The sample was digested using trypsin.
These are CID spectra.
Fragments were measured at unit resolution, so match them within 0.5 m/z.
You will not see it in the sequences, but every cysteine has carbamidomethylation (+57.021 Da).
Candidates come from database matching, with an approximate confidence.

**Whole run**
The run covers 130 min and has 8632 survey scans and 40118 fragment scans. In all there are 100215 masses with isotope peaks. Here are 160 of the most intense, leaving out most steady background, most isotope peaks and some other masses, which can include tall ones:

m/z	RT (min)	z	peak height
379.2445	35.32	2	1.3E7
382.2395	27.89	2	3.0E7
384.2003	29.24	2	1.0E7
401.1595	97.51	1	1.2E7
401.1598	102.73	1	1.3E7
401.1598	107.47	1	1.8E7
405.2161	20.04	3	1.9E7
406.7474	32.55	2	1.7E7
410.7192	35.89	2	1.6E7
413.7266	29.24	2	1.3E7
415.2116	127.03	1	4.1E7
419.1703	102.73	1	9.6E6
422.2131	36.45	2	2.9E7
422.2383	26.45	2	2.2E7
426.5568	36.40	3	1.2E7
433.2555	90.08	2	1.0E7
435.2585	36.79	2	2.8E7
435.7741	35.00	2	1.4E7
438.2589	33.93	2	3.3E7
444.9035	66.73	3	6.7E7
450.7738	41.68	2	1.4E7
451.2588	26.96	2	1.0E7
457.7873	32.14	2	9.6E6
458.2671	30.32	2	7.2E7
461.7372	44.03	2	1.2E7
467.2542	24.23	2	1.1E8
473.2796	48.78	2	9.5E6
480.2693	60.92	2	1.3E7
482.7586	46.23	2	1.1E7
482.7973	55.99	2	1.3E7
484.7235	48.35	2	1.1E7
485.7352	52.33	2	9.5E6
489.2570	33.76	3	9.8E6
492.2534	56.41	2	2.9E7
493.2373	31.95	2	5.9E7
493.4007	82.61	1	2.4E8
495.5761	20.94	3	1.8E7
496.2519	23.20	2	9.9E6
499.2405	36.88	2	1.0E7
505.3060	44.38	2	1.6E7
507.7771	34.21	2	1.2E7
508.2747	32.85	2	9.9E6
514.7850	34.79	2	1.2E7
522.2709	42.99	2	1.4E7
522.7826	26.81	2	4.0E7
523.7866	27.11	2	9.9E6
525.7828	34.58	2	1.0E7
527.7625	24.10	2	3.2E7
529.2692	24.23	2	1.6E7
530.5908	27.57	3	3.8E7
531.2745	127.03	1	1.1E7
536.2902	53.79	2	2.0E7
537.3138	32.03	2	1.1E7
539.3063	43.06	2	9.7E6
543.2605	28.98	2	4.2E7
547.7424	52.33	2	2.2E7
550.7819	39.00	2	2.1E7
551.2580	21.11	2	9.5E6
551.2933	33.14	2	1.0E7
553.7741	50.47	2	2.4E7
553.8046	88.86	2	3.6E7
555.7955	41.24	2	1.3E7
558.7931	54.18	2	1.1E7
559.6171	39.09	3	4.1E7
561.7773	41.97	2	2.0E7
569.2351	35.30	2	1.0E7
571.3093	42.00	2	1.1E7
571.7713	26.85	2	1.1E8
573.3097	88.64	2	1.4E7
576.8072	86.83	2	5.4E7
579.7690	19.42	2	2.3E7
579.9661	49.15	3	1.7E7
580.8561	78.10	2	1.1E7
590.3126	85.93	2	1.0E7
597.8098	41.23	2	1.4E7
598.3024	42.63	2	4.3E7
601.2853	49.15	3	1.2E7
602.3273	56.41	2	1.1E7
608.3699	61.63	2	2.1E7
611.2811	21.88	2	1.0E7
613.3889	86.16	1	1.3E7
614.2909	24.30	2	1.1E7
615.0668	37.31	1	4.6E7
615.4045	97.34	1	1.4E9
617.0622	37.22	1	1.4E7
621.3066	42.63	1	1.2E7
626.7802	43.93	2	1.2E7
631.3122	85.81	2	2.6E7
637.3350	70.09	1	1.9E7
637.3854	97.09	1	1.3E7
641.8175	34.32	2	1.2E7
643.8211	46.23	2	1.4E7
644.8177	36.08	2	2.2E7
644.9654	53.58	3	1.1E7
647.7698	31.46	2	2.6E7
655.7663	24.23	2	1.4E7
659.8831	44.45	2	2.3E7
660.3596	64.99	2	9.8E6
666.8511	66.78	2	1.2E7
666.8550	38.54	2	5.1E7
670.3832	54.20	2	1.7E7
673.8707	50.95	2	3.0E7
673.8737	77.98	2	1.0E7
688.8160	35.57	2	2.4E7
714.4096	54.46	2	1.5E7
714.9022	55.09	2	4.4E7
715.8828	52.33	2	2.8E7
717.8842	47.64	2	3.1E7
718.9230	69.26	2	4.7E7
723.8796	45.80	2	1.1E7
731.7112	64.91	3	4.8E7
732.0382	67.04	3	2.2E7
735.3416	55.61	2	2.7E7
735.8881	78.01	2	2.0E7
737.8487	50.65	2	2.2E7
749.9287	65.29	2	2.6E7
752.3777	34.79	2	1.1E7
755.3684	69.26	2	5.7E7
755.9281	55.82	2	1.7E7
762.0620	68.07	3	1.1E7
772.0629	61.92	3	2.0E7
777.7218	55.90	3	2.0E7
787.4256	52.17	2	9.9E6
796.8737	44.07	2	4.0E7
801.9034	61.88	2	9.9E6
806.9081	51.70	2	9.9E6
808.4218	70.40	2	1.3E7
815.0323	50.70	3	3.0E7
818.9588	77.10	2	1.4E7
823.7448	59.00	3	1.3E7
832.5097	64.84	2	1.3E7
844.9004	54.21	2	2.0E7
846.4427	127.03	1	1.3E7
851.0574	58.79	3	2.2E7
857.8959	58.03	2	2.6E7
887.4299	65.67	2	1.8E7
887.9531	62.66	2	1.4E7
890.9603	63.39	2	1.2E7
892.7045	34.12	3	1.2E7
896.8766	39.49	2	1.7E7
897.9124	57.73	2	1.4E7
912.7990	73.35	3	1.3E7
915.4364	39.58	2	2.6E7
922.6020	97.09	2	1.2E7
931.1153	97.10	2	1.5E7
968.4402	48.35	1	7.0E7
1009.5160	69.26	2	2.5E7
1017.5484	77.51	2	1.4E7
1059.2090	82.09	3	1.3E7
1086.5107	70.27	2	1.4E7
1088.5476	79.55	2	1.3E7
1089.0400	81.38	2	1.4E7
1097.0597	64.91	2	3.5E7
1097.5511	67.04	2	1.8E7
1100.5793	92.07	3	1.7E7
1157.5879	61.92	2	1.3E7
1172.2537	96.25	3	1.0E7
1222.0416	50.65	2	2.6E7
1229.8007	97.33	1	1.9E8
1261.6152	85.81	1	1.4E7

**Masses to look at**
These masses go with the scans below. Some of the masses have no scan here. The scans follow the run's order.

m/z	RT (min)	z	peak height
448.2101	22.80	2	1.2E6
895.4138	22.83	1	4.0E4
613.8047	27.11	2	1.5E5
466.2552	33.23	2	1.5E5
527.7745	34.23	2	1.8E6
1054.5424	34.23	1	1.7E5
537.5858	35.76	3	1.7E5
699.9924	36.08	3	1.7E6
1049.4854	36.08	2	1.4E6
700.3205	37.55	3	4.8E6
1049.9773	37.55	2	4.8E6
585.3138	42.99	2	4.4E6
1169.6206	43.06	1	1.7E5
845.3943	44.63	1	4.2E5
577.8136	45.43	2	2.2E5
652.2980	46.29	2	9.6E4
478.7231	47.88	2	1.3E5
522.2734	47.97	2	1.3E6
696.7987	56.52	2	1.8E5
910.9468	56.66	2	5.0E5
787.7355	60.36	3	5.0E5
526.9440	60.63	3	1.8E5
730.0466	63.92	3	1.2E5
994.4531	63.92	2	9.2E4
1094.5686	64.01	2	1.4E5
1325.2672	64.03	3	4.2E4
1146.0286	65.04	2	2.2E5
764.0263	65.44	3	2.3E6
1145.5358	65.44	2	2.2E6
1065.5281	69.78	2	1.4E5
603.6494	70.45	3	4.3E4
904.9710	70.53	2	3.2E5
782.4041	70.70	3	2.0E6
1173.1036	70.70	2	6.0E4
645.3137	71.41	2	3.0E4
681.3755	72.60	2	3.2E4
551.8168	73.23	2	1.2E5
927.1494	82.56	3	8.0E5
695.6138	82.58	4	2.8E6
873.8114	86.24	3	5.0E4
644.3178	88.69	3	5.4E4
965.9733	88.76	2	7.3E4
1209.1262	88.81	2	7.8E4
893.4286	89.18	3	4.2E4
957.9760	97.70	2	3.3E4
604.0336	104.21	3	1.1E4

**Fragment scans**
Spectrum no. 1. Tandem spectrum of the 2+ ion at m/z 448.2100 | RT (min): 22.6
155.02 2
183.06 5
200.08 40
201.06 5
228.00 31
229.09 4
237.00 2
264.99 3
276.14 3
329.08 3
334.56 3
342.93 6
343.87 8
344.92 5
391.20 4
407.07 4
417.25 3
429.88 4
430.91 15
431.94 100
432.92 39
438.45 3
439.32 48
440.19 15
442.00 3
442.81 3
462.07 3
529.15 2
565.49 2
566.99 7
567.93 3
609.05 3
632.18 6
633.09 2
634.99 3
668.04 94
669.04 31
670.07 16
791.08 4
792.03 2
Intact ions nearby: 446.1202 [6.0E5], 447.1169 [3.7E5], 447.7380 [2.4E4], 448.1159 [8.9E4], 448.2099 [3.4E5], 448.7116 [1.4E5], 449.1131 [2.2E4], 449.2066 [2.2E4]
Fragment ions: y2 at 276.14, y3 at 407.07, y4 at 566.99, y5 at 668.04, y5++ at 334.56, y6++ at 391.20, b2 at 228.00, b3 at 329.08, a2 at 200.08, parent-H2O++ at 439.32, y4 isotope at 567.93, y5 isotope at 669.04
Putative peptide: NITCMTR 95%

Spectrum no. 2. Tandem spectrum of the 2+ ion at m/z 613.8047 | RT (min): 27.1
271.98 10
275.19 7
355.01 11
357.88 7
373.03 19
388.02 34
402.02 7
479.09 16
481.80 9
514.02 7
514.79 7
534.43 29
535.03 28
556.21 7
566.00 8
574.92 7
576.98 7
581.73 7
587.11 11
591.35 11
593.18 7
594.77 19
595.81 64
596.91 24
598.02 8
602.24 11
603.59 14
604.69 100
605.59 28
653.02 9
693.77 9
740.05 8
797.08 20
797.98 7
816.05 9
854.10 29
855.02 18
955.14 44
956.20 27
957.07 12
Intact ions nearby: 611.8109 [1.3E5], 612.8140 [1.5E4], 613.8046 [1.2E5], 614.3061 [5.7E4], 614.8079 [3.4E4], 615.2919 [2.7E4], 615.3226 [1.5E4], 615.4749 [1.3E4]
Fragment ions: y5 at 479.09, y6 at 566.00, y7 at 653.02, y8 at 740.05, y9 at 797.08, y10 at 854.10, y11 at 955.14, y12++ at 534.43, b3 at 271.98, b4 at 373.03, b4-H2O at 355.01, b7-H2O at 556.21, a5 at 402.02, parent-H2O++ at 604.69, y9 isotope at 797.98, y10 isotope at 855.02, y11 isotope at 956.20
Putative peptide: SAITGGSSSGFGAK 99%

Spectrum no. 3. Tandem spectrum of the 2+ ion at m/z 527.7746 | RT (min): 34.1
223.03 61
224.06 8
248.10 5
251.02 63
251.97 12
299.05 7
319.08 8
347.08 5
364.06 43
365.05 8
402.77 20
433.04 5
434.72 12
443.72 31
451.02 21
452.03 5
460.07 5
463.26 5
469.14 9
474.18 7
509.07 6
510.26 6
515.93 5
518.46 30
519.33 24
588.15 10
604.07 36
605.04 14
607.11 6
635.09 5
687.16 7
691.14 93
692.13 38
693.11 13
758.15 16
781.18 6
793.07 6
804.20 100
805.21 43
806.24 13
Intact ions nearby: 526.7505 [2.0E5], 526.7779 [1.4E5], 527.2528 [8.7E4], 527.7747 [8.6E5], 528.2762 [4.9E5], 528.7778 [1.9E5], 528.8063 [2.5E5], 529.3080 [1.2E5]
Fragment ions: y2 at 248.10, y6 at 604.07, y7 at 691.14, y8 at 804.20, y8++ at 402.77, b2 at 251.02, b3 at 364.06, b4 at 451.02, b4-H2O at 433.04, a2 at 223.03, parent-H2O++ at 518.46, b3 isotope at 365.05, b4 isotope at 452.03, y7 isotope at 692.13, y8 isotope at 805.21
Putative peptide: SYISGDALTK 90%

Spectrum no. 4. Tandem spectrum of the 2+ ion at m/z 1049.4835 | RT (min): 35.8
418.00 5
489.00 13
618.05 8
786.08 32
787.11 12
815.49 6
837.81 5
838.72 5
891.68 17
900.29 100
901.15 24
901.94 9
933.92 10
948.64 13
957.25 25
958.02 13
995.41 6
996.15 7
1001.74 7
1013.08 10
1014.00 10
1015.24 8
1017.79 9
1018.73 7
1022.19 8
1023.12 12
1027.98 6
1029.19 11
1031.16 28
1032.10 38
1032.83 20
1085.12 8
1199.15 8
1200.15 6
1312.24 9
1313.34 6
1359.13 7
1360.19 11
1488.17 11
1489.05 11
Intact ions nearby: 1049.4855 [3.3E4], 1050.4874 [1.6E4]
Fragment ions: y3 at 418.00, y4 at 489.00, y5 at 618.05, y7 at 786.08, y10 at 1085.12, y11 at 1199.15, y12 at 1359.13, y13 at 1488.17, y17++ at 957.25, b9 at 1013.08, b12 at 1312.24, b9-H2O at 995.41, b9-NH3 at 996.15, y8 or y16++ at 900.29, y7 isotope at 787.11, y11 isotope at 1200.15, b12 isotope at 1313.34, y13 isotope at 1489.05
Putative peptide: AINPTLECNGQNPAEAQDR 99%

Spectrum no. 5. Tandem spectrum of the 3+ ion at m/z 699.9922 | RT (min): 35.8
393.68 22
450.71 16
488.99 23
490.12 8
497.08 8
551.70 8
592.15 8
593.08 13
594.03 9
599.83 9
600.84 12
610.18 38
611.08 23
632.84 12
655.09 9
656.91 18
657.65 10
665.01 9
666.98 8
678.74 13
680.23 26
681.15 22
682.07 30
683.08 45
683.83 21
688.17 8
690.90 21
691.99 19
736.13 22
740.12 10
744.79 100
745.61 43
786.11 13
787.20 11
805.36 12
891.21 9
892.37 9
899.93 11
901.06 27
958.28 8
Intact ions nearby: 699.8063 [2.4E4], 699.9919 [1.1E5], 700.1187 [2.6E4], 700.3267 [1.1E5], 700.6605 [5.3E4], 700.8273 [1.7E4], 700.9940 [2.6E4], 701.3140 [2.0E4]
Fragment ions: y4 at 488.99, y7 at 786.11, y7++ at 393.68, y12++ at 680.23, y13++ at 744.79, b5 at 497.08, b6 at 610.18, b12++ at 656.91, b15++ at 805.36, b6-H2O at 592.15, b6-NH3 at 593.08, b11++ or y11++ at 599.83, y4 isotope at 490.12
Putative peptide: AINPTLECNGQNPAEAQDR 90%

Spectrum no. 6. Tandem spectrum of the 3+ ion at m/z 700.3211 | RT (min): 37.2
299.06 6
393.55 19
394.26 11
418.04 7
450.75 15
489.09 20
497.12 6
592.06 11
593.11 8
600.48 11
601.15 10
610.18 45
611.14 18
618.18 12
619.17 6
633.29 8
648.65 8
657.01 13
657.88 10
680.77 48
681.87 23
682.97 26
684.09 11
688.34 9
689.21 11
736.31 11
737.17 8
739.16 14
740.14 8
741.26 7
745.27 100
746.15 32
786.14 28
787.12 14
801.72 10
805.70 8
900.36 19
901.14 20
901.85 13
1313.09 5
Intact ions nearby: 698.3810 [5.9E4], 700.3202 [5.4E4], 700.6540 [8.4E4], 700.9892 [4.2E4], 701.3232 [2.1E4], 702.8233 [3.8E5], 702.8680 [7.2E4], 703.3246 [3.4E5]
Against scan 5, the neutral mass is about 0.99 Da heavier. The peaks in common include that scan's b5, b6, b12++, b15++, y4, y7, y7++ and y13++.
Fragment ions: y3 at 418.04, y4 at 489.09, y5 at 618.18, y6 at 689.21, y7 at 786.14, y7++ at 393.55, y8 at 900.36, y8++ at 450.75, y12++ at 680.77, y13++ at 745.27, y14++ at 801.72, y16++ at 901.14, b3 at 299.06, b5 at 497.12, b6 at 610.18, b7 at 739.16, b12++ at 657.01, b15++ at 805.70, y13-H2O++ at 736.31, b11++ or y11++ at 600.48, b6 isotope at 611.14, y5 isotope at 619.17, b7 isotope at 740.14, y7 isotope at 787.12
Putative peptide: AINPTLECN[Deamidated]GQNPAEAQDR 90%; else AINPTLECNGQ[Deamidated]NPAEAQDR 5%
Too few site-determining ions to place the modification firmly.

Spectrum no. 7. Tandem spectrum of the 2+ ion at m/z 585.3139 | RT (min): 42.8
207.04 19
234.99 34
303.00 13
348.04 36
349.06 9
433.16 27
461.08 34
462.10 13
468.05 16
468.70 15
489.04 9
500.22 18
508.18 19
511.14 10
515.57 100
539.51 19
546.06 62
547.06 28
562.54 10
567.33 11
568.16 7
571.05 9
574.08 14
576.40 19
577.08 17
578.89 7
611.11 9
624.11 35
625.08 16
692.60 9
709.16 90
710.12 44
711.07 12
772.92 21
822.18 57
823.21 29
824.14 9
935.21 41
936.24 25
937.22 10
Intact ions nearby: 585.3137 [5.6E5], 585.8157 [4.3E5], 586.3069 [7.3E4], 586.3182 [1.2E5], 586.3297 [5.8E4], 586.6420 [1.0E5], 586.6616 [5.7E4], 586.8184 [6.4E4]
Fragment ions: y4 at 489.04, y5 at 546.06, y6 at 709.16, y7 at 822.18, y8 at 935.21, y8++ at 468.05, b2 at 234.99, b3 at 348.04, b4 at 461.08, b5 at 624.11, a2 at 207.04, a4 at 433.16, parent-H2O++ at 576.40, b4 isotope at 462.10, y5 isotope at 547.06, b5 isotope at 625.08, y6 isotope at 710.12, y7 isotope at 823.21, y8 isotope at 936.24
Putative peptide: YAILYGNEVK 99%

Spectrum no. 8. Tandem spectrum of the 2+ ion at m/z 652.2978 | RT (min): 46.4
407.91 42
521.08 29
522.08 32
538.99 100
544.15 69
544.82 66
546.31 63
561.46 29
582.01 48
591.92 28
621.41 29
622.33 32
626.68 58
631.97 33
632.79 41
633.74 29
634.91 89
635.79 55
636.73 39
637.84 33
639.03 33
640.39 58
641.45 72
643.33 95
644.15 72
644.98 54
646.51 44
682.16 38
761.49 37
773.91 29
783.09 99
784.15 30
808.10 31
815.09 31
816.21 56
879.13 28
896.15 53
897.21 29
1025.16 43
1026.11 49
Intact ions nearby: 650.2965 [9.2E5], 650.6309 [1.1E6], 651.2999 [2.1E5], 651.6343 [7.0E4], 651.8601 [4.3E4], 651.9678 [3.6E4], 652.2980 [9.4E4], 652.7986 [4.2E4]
Fragment ions: y5 at 682.16, y6 at 783.09, y7 at 896.15, y8 at 1025.16, b3 at 407.91, b4 at 521.08, y7-NH3 at 879.13, parent-H2O++ at 643.33, y6 isotope at 784.15, y7 isotope at 897.21
Putative peptide: MFEITYENEK 90%

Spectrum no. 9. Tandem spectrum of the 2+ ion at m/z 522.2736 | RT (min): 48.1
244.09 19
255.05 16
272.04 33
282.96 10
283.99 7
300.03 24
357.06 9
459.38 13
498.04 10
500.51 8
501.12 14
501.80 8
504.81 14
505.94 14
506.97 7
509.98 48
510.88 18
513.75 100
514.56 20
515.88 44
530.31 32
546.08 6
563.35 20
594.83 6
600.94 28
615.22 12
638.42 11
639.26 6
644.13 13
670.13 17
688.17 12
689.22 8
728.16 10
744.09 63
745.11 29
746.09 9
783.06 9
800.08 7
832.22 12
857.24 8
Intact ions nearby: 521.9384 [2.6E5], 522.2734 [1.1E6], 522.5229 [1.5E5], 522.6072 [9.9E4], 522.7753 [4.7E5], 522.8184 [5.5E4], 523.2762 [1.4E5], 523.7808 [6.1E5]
Fragment ions: y2 at 244.09, y3 at 357.06, y5 at 615.22, y6 at 744.09, y7 at 857.24, b2 at 300.03, b6 at 800.08, a2 at 272.04, y6 isotope at 745.11
Putative peptide: WLEEELPK 98%

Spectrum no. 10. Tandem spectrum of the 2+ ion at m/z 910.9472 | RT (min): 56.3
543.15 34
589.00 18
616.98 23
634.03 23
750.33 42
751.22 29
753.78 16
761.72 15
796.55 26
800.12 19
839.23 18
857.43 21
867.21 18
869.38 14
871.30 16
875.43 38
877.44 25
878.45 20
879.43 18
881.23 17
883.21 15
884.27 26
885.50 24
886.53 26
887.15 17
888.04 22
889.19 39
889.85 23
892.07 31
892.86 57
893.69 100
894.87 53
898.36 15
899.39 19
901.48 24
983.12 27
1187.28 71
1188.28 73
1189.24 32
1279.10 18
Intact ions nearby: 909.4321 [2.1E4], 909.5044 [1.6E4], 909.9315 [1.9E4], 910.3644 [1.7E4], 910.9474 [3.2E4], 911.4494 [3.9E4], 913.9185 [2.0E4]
Fragment ions: y11 at 1187.28, b6 at 634.03, b9 at 889.19, b6-NH3 at 616.98, b8-H2O at 800.12, b9-H2O at 871.30
Putative peptide: YAGDNLPSAQDVVALCK 60%

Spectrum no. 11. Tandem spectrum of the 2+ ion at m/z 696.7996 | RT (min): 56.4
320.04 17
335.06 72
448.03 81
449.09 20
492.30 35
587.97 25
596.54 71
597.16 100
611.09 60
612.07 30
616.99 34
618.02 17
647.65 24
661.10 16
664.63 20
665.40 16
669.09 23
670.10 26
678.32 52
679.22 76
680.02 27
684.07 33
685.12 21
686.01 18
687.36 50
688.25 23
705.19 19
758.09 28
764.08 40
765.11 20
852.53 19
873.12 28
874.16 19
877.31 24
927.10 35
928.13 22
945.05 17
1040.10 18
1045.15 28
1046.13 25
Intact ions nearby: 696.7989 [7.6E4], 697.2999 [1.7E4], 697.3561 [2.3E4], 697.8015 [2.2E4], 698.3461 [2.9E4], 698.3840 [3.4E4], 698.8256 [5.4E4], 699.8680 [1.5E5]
Fragment ions: y2 at 335.06, y3 at 448.03, y4 at 611.09, y5 at 758.09, y6 at 873.12, y8 at 1045.15, y9++ at 596.54, b8 at 945.05, b6-H2O at 616.99, b7-H2O at 764.08, b8-H2O at 927.10, b9-H2O at 1040.10, a3 at 320.04, parent-H2O++ at 687.36, y3 isotope at 449.09, y4 isotope at 612.07, b6-H2O isotope at 618.02, b7-H2O isotope at 765.11, y6 isotope at 874.16, b8-H2O isotope at 928.13
Putative peptide: EAFGDDFYICR 99%

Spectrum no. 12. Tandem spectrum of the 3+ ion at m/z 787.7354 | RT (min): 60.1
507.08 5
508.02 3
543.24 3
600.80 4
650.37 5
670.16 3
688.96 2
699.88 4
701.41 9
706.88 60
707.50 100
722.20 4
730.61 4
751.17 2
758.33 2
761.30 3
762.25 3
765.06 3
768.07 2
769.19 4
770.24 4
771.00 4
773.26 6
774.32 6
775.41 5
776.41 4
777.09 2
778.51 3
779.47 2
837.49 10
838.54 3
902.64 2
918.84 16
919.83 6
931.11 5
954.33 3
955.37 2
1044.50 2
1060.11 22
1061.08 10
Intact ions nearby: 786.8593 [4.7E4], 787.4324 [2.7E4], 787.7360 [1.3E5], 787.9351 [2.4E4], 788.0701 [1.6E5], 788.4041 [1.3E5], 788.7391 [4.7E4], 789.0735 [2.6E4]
Fragment ions: y10++ at 543.24, y11++ at 600.80, y12++ at 650.37, y13++ at 699.88, y15++ at 837.49, y16++ at 918.84, y19++ at 1060.11, y19+++ at 707.50, b9-H2O at 1044.50, y19-H2O+++ or y19-NH3+++ at 701.41
Putative peptide: ELPNAYQFVVDM[Oxidation]PGVRPGEVK 90%

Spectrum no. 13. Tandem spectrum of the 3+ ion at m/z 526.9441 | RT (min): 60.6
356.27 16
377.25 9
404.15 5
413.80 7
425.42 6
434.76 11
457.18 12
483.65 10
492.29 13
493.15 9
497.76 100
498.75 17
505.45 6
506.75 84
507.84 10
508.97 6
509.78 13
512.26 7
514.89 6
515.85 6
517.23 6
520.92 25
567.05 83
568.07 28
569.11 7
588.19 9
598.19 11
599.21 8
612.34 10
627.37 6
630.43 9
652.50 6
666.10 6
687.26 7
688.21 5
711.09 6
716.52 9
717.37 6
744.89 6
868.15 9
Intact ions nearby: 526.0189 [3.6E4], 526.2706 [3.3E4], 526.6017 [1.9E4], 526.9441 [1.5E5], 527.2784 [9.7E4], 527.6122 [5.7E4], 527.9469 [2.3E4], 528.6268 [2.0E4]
Fragment ions: y3 at 404.15, y4 at 567.05, y5 at 666.10, y6++ at 377.25, y7 at 868.15, y7++ at 434.76, b5 at 598.19, b6 at 711.09, b6++ at 356.27, b7++ at 413.80, b8++ at 457.18, b9++ at 506.75, b10++ at 588.19, b12++ at 716.52, b9-H2O++ at 497.76, parent-H2O+++ at 520.92, y4 isotope at 568.07
Putative peptide: HILSFIDSVYQEK 99%

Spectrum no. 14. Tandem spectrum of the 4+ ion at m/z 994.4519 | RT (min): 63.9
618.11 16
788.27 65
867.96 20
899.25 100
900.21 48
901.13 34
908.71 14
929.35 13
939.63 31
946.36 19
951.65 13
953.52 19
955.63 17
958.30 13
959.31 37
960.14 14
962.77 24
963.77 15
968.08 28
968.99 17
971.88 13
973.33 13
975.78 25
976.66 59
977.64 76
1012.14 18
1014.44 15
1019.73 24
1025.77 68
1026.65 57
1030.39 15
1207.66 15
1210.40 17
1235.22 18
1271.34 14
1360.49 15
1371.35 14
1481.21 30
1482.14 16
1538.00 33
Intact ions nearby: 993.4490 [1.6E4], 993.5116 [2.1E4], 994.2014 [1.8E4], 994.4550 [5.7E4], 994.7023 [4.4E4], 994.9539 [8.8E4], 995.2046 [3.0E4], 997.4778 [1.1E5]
Fragment ions: y8 at 899.25, b10++ at 618.11, b13++ at 788.27, b17++ at 971.88, b29++ at 1538.00, b8-H2O or y19++ at 973.33, y8 isotope at 900.21
Putative peptide: RFWGDEAEENPDEPDGPSAADGESSTSQLPVDQLSIK via the M+1 peak 55%

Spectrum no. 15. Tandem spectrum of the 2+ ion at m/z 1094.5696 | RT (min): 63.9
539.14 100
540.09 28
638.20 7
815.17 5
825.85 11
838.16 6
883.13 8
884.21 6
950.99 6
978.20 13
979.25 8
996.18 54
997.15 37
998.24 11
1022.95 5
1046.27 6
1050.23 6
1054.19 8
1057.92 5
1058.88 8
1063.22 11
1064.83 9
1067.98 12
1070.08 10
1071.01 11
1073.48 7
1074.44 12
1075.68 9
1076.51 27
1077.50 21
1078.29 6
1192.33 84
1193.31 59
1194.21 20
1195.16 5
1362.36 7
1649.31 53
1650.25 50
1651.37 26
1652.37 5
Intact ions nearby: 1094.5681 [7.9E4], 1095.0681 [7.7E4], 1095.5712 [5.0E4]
Fragment ions: y5 at 539.14, y6 at 638.20, y8 at 838.16, y11 at 1192.33, y13 at 1362.36, y19++ at 1058.88, b8 at 883.13, b9 at 996.18, b9-H2O at 978.20, y5 isotope at 540.09, b9-H2O isotope at 979.25, b9 isotope at 997.15, y11 isotope at 1193.31
Putative peptide: AVEYLYSGIPEQAEVPPVAR 90%

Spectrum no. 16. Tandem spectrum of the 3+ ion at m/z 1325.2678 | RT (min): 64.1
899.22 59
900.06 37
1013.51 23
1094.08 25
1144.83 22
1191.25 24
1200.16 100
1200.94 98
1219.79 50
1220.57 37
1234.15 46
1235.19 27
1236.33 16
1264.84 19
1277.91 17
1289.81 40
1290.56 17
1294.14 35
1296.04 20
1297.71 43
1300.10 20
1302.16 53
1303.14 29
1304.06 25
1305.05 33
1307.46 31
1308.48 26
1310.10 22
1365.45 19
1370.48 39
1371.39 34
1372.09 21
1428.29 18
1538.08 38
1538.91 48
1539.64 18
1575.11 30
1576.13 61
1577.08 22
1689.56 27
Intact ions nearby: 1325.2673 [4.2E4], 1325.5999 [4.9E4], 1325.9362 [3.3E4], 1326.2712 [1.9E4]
Fragment ions: y8 at 899.22, y22++ at 1094.08, y24++ at 1200.16, y25++ at 1264.84, y27++ at 1370.48, b10 at 1234.15, b29++ at 1538.08, b12-H2O at 1428.29, b26-NH3++ or b26-H2O++ at 1365.45, y8 isotope at 900.06, b10 isotope at 1235.19
Putative peptide: RFWGDEAEENPDEPDGPSAADGESSTSQLPVDQLSIK 60%

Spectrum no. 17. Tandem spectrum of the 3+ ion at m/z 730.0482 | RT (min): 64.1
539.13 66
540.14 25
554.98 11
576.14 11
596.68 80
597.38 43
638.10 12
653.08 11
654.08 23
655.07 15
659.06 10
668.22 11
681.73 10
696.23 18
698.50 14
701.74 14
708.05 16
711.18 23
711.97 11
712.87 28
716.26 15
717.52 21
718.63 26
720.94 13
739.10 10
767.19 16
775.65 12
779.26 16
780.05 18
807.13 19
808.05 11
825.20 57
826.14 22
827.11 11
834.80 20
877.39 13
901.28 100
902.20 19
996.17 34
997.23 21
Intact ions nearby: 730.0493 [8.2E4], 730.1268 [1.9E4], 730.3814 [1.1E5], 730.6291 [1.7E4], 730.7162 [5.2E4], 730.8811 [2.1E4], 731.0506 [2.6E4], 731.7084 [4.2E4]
The same neutral mass as scan 15, at another charge and at about the same time. Shared peaks include scan 15's b9, y5 and y6.
Fragment ions: y5 at 539.13, y6 at 638.10, y7 at 767.19, y11++ at 596.68, y12++ at 653.08, y13++ at 681.73, b5 at 576.14, b6 at 739.10, b9 at 996.17, b14++ at 775.65, b15++ at 825.20, b13++ or a6 at 711.18, y5 isotope at 540.14, b9 isotope at 997.23
Putative peptide: AVEYLYSGIPEQAEVPPVAR 90%

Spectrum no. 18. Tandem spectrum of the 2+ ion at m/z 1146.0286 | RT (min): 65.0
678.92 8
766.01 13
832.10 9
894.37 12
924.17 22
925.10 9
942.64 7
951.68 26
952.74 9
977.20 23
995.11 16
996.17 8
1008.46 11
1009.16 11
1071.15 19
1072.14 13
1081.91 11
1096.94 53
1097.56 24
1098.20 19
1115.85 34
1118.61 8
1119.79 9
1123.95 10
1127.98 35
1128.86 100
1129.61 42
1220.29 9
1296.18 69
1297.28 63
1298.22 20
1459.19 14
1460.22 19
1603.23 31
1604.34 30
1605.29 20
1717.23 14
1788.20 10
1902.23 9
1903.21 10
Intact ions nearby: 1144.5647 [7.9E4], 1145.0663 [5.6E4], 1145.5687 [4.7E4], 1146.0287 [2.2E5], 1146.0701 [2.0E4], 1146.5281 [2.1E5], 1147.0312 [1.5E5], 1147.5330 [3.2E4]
Fragment ions: y7 at 678.92, y8 at 766.01, y10 at 924.17, y11 at 1071.15, y13 at 1296.18, y14 at 1459.19, y16 at 1603.23, y18++ at 894.37, y19++ at 951.68, y20++ at 1008.46, y21++ at 1081.91, b9 at 832.10, b10 at 995.11, b12 at 1220.29, y19-H2O++ at 942.64, b10-H2O at 977.20, y10 isotope at 925.10, b10 isotope at 996.17, y11 isotope at 1072.14, y13 isotope at 1297.28, y16 isotope at 1604.34
Putative peptide: GAFIN[Deamidated]ALGSYPQFGTSGSSDDAK 90%

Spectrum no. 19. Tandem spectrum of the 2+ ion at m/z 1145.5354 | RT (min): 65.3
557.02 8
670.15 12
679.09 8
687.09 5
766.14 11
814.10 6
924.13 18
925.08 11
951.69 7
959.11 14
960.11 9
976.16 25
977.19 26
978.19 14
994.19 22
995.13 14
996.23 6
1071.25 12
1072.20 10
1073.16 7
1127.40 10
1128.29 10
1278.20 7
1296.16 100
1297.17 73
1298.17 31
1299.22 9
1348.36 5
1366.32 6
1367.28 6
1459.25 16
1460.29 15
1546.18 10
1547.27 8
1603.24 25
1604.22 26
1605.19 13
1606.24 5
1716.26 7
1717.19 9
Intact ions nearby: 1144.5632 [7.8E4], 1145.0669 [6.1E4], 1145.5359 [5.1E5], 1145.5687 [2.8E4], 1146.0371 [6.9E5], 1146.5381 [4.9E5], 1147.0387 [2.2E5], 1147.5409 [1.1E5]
Relative to scan 18, the neutral mass is about 0.99 Da lighter. Shared peaks include scan 18's y7, y8, y10, y11, y13, y14, y16 and y19++.
Fragment ions: y7 at 679.09, y8 at 766.14, y10 at 924.13, y11 at 1071.25, y13 at 1296.16, y14 at 1459.25, y15 at 1546.18, y16 at 1603.24, y19++ at 951.69, b7 at 687.09, b10 at 994.19, b13 at 1366.32, y13-H2O at 1278.20, b6-NH3 at 557.02, b7-NH3 at 670.15, b9-NH3 at 814.10, b10-H2O at 976.16, b10-NH3 at 977.19, b13-H2O at 1348.36, y10 isotope at 925.08, b10-NH3 isotope at 978.19, b10 isotope at 995.13, y11 isotope at 1072.20, y13 isotope at 1297.17, y14 isotope at 1460.29, y15 isotope at 1547.27, y16 isotope at 1604.22
Putative peptide: GAFINALGSYPQFGTSGSSDDAK 90%

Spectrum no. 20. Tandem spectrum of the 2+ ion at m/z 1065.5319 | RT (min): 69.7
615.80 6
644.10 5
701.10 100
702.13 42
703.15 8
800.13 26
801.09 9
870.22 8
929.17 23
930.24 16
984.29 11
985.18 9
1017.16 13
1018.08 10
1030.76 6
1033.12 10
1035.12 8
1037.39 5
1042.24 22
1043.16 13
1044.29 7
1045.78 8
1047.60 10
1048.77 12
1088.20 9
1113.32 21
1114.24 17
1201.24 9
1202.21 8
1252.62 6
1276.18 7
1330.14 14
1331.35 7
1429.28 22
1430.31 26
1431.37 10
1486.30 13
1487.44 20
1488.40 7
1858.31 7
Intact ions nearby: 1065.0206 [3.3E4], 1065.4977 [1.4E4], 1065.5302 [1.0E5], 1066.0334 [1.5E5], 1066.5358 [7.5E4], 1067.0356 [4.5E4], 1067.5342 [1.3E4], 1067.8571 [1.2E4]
Fragment ions: y6 at 701.10, y7 at 800.13, y8 at 929.17, y9 at 1042.24, y10 at 1113.32, b6 at 644.10, b9 at 1017.16, b10 at 1088.20, b11 at 1201.24, b13 at 1429.28, y6 isotope at 702.13, y7 isotope at 801.09, y8 isotope at 930.24, b9 isotope at 1018.08, y9 isotope at 1043.16, y10 isotope at 1114.24, b11 isotope at 1202.21
Putative peptide: APDLSCPLYAIEVPSEVNR 90%

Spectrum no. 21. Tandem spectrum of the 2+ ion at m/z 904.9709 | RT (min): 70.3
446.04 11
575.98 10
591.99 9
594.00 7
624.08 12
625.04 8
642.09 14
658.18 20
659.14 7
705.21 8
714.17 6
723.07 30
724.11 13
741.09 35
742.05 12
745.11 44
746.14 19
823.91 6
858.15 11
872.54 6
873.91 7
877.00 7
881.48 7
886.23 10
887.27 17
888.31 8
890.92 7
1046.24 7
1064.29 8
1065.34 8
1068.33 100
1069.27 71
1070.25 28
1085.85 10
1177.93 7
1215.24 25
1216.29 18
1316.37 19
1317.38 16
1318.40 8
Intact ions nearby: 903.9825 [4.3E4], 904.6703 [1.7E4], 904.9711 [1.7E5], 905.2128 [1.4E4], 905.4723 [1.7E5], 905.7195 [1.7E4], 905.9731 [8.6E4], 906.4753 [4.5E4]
Fragment ions: y4 at 446.04, y6 at 658.18, y7 at 745.11, y8 at 858.15, y10 at 1068.33, y12 at 1316.37, b5 at 594.00, b6 at 741.09, b9 at 1064.29, b5-H2O at 575.98, b6-H2O at 723.07, b9-H2O at 1046.24, y6 isotope at 659.14, b6-H2O isotope at 724.11, b6 isotope at 742.05, y7 isotope at 746.14, y10 isotope at 1069.27, y12 isotope at 1317.38
Putative peptide: YSEITFPILSPDPTTK 99%

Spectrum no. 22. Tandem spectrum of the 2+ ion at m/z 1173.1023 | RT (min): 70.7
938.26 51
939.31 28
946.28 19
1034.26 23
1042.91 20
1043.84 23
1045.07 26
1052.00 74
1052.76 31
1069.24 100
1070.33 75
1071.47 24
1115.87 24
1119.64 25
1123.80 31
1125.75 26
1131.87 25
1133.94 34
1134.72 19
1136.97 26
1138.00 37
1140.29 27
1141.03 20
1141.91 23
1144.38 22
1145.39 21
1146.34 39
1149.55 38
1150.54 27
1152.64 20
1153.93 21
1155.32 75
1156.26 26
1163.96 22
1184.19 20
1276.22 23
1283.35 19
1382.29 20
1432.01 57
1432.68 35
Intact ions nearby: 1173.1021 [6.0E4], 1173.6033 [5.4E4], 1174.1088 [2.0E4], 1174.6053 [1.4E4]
Fragment ions: y9 at 938.26, y10 at 1069.24, y11 at 1184.19, y12 at 1283.35, y13 at 1382.29, y19++ at 1052.00, b11 at 1276.22, b10-NH3 at 1144.38, a9 at 1034.26, b8-NH3 or y17++ at 946.28, parent-H2O++ at 1163.96, y9 isotope at 939.31, y10 isotope at 1070.33
Putative peptide: ELPNAYQFVVDMPGVRPGEVK 90%

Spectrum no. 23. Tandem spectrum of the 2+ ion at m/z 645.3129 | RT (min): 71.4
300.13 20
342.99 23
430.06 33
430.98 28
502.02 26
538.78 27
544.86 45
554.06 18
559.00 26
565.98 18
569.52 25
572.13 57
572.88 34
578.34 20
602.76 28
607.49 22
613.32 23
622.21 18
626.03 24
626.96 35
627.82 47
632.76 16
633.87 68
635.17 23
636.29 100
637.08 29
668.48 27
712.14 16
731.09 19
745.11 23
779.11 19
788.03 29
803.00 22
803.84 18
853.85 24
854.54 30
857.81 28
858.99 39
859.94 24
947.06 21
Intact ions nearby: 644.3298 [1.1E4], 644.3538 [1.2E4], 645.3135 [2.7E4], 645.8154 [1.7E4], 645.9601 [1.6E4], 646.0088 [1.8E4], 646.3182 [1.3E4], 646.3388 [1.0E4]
Fragment ions: y3 at 342.99, y4 at 430.06, y6 at 731.09, y7 at 788.03, b4 at 430.98, b5 at 502.02, b6 at 559.00, b7 at 745.11, b9 at 947.06, parent-H2O++ at 636.29
Putative peptide: [Acetyl]-GSLMAGWDSPVK 99%

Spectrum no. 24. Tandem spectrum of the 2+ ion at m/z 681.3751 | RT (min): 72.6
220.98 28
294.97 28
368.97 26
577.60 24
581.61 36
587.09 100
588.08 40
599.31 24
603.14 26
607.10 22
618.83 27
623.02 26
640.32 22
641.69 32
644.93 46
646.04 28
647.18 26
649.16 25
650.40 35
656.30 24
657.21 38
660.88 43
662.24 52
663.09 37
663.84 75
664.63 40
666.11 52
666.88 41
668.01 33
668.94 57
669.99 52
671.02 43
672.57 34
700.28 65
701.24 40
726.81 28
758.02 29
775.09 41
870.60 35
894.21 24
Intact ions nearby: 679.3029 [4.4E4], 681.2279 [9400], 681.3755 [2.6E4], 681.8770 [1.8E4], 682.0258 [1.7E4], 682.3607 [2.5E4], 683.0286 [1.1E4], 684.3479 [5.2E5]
Fragment ions: y5 at 587.09, y6 at 700.28, y10++ at 603.14, b6 at 662.24, b7 at 775.09, parent-H2O++ at 672.57, y5 isotope at 588.08
Putative peptide: VGYDNLIGEIIR 90%

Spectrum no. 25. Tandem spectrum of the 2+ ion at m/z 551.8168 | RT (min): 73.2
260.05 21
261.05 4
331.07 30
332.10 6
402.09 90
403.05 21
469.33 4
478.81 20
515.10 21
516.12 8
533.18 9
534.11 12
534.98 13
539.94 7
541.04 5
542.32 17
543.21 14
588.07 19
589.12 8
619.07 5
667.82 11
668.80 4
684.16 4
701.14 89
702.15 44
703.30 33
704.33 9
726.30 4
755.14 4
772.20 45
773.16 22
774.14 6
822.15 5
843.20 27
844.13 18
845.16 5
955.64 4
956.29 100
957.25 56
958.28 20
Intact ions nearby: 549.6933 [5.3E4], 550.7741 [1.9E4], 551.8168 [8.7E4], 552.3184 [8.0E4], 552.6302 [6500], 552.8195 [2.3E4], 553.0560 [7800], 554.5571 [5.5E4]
Fragment ions: y2 at 260.05, y3 at 331.07, y4 at 402.09, y5 at 515.10, b5 at 588.07, b6 at 701.14, b7 at 772.20, b8 at 843.20, b9 at 956.29, b6-NH3 at 684.16, b7-NH3 at 755.14, y4 isotope at 403.05, y5 isotope at 516.12, b5 isotope at 589.12, b6 isotope at 702.15, b7 isotope at 773.16, b8 isotope at 844.13, b9 isotope at 957.25
Putative peptide: QAQFLLAAIQ 98%

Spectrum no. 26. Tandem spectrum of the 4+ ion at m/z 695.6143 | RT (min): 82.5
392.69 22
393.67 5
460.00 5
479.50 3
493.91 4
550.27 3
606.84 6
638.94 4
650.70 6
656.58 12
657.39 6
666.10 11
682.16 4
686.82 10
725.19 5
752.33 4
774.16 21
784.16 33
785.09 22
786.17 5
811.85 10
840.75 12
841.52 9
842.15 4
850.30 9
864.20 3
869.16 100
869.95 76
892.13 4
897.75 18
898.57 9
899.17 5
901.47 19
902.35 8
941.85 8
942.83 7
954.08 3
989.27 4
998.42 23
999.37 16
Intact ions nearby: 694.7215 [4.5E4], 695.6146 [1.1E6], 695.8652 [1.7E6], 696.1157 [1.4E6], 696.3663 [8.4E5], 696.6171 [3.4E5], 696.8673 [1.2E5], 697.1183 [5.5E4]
Fragment ions: y7 at 784.16, y7++ at 392.69, y14++ at 840.75, y15++ at 897.75, y16++ at 954.08, y20+++ at 811.85, y21+++ at 850.30, y22+++ at 869.16, b10++ at 550.27, b13++ at 752.33, b16++ at 941.85, b17++ at 998.42, b17+++ at 666.10, y19+++ or b20+++ at 774.16
Putative peptide: SSGDLFHELLLYQLHEIPNISPEK 99%

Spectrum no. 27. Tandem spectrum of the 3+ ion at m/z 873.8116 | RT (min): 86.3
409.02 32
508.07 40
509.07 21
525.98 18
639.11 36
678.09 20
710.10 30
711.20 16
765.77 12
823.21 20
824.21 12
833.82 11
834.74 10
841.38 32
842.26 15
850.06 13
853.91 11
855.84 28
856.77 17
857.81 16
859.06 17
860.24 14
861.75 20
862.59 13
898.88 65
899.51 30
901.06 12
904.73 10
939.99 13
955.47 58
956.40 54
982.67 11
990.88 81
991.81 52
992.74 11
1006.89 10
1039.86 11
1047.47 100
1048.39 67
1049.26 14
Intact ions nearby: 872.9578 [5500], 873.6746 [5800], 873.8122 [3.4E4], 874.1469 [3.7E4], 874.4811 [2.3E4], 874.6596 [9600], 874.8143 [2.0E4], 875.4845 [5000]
Fragment ions: y8 at 850.06, y18++ at 898.88, y19++ at 955.47, y20++ at 990.88, y21++ at 1047.47, b5 at 525.98, b6 at 639.11, b7 at 710.10, b8 at 823.21, b4-H2O at 409.02, b5-H2O at 508.07, b19-H2O++ at 904.73, b7 isotope at 711.20, b8 isotope at 824.21
Putative peptide: [Gln->pyro-Glu]-QTITVLALNNAAMGSLTSGHPLSVIK 90%

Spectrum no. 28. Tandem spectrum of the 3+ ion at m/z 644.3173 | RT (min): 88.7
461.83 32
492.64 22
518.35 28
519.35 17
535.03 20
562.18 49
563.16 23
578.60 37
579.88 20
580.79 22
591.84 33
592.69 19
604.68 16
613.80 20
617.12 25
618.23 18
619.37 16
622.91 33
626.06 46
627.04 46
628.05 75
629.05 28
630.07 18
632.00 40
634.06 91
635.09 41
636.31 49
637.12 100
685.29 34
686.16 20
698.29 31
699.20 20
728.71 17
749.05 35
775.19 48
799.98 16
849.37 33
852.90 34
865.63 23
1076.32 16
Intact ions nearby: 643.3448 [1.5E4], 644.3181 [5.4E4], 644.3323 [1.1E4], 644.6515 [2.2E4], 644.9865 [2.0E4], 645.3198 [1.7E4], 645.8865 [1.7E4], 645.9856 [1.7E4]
Fragment ions: y6 at 562.18, y9 at 775.19, y10++ at 461.83, y11++ at 518.35, y12++ at 591.84, y16++ at 865.63, b4 at 535.03, b5 at 634.06, b6 at 749.05, b9++ at 578.60, b12++ at 685.29, b13++ at 728.71, b15++ at 799.98, b16++ at 849.37, b5-NH3 at 617.12, y6 isotope at 563.16, b5 isotope at 635.09
Putative peptide: SNFWVDFLM[Oxidation]GGVSAAVSK 90%

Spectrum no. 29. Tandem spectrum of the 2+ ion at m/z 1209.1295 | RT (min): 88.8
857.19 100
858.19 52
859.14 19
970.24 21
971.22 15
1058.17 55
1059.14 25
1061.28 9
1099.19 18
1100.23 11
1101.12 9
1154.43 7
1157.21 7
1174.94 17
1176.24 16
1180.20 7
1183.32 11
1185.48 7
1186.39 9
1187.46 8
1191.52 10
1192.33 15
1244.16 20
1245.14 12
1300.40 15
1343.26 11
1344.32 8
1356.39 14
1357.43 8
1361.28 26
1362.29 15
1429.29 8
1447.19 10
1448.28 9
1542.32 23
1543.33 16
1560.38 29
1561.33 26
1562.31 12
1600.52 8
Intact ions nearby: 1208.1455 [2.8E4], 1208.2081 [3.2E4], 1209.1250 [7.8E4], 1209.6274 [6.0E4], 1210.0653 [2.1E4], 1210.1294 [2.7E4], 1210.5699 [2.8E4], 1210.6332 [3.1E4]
Fragment ions: y7 at 857.19, y8 at 970.24, y9 at 1099.19, y12 at 1356.39, b10 at 1061.28, b15 at 1560.38, b13-H2O at 1300.40, b14-H2O at 1429.29, y14 or b15-H2O at 1542.32, y7 isotope at 858.19, y8 isotope at 971.22, y12 isotope at 1357.43, b15 isotope at 1561.33
Putative peptide: LGFDTVELDAGSLEIPEETLLR 60%

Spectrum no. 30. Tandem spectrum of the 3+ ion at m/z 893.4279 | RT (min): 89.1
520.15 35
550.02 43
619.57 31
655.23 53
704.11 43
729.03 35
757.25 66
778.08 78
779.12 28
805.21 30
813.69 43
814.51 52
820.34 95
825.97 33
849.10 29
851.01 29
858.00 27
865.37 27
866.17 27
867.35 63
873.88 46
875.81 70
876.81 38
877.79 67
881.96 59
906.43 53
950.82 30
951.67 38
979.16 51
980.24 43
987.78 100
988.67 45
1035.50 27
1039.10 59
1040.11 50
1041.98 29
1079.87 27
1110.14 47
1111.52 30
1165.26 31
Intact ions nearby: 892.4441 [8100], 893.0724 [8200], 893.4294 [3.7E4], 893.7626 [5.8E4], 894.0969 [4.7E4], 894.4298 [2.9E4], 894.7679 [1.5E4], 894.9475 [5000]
Fragment ions: y4 at 550.02, y6 at 778.08, y8 at 1039.10, y9 at 1110.14, y12++ at 729.03, y13++ at 757.25, y14++ at 813.69, y16++ at 906.43, y17++ at 987.78, y19++ at 1079.87, b5 at 520.15, b7 at 704.11, b8 at 867.35, b11 at 1165.26, b16++ at 820.34, b17++ at 877.79, b18++ at 950.82, y14-NH3++ or y14-H2O++ at 805.21, y15++ or b8-H2O at 849.10, y18-H2O++ or b10-NH3 at 1035.50, y6 isotope at 779.12
Putative peptide: LAATYALYNALGFAQANFNNDMER 99%

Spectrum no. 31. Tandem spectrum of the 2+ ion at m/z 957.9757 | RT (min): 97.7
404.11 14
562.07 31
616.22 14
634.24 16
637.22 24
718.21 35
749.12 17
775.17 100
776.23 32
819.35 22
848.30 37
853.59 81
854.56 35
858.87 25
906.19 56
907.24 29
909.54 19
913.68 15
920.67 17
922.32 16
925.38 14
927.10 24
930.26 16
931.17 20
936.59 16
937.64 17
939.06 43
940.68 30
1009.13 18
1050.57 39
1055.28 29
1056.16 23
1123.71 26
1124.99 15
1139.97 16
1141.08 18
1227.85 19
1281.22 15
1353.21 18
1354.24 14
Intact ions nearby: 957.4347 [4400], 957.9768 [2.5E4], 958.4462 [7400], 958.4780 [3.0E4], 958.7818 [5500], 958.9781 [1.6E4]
Compared with scan 28, the neutral mass is about 15.99 Da lighter. Recurring here: scan 28's b6, y6 and y9.
Fragment ions: y4 at 404.11, y6 at 562.07, y8 at 718.21, y9 at 775.17, y10 at 906.19, b6 at 749.12, b8 at 1009.13, y16-H2O++ at 848.30, y9 isotope at 776.23, y10 isotope at 907.24
Putative peptide: SNFWVDFLMGGVSAAVSK 90%

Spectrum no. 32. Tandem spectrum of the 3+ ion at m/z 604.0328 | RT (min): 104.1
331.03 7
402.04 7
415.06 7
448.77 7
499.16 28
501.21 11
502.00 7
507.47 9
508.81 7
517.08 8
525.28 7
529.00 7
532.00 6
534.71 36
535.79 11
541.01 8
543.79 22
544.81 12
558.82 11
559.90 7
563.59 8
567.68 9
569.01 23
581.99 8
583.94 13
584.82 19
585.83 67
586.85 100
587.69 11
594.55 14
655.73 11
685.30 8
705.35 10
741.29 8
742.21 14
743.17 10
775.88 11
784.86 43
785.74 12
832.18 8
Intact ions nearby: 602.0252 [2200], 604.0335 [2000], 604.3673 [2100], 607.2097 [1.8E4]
Fragment ions: y3 at 331.03, y4 at 402.04, y5 at 501.21, y7 at 685.30, y8 at 742.21, y16++ at 784.86, b9++ at 499.16, b10++ at 534.71, b13++ at 655.73, b14++ at 705.35, b16++ or y16-H2O++ at 775.88
Putative peptide: IQPVFVVDVAGAIVAALK 90%

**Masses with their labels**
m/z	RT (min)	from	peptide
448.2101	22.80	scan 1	NITCMTR
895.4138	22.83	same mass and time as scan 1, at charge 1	NITCMTR
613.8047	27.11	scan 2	SAITGGSSSGFGAK
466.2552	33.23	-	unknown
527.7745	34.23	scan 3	SYISGDALTK
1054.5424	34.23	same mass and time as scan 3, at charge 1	SYISGDALTK
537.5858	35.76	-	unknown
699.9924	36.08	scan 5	AINPTLECNGQNPAEAQDR
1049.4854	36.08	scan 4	AINPTLECNGQNPAEAQDR
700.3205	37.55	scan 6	AINPTLECN[Deamidated]GQNPAEAQDR (site uncertain)
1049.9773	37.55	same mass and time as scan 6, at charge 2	AINPTLECN[Deamidated]GQNPAEAQDR (site uncertain)
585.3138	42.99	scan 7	YAILYGNEVK
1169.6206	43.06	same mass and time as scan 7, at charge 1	YAILYGNEVK
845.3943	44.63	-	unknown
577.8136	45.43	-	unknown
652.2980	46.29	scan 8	MFEITYENEK
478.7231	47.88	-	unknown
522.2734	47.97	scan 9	WLEEELPK
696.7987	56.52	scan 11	EAFGDDFYICR
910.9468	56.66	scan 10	YAGDNLPSAQDVVALCK (uncertain)
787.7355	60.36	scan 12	ELPNAYQFVVDM[Oxidation]PGVRPGEVK
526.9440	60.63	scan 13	HILSFIDSVYQEK
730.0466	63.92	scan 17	AVEYLYSGIPEQAEVPPVAR
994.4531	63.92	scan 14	RFWGDEAEENPDEPDGPSAADGESSTSQLPVDQLSIK via the M+1 peak (uncertain)
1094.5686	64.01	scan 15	AVEYLYSGIPEQAEVPPVAR
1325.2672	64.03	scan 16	RFWGDEAEENPDEPDGPSAADGESSTSQLPVDQLSIK (uncertain)
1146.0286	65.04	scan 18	GAFIN[Deamidated]ALGSYPQFGTSGSSDDAK
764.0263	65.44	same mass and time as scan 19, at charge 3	GAFINALGSYPQFGTSGSSDDAK
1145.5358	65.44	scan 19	GAFINALGSYPQFGTSGSSDDAK
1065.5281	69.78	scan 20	APDLSCPLYAIEVPSEVNR
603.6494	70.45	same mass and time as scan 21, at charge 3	YSEITFPILSPDPTTK
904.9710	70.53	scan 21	YSEITFPILSPDPTTK
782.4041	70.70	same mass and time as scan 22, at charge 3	ELPNAYQFVVDMPGVRPGEVK
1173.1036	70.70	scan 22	ELPNAYQFVVDMPGVRPGEVK
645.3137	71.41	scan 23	[Acetyl]-GSLMAGWDSPVK
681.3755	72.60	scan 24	VGYDNLIGEIIR
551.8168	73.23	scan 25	QAQFLLAAIQ
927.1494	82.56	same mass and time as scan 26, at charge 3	SSGDLFHELLLYQLHEIPNISPEK
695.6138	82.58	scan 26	SSGDLFHELLLYQLHEIPNISPEK
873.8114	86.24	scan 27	[Gln->pyro-Glu]-QTITVLALNNAAMGSLTSGHPLSVIK
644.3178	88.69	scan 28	SNFWVDFLM[Oxidation]GGVSAAVSK
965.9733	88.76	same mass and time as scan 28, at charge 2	SNFWVDFLM[Oxidation]GGVSAAVSK
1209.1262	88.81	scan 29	LGFDTVELDAGSLEIPEETLLR (uncertain)
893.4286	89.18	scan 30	LAATYALYNALGFAQANFNNDMER
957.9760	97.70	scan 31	SNFWVDFLMGGVSAAVSK
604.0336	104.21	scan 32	IQPVFVVDVAGAIVAALK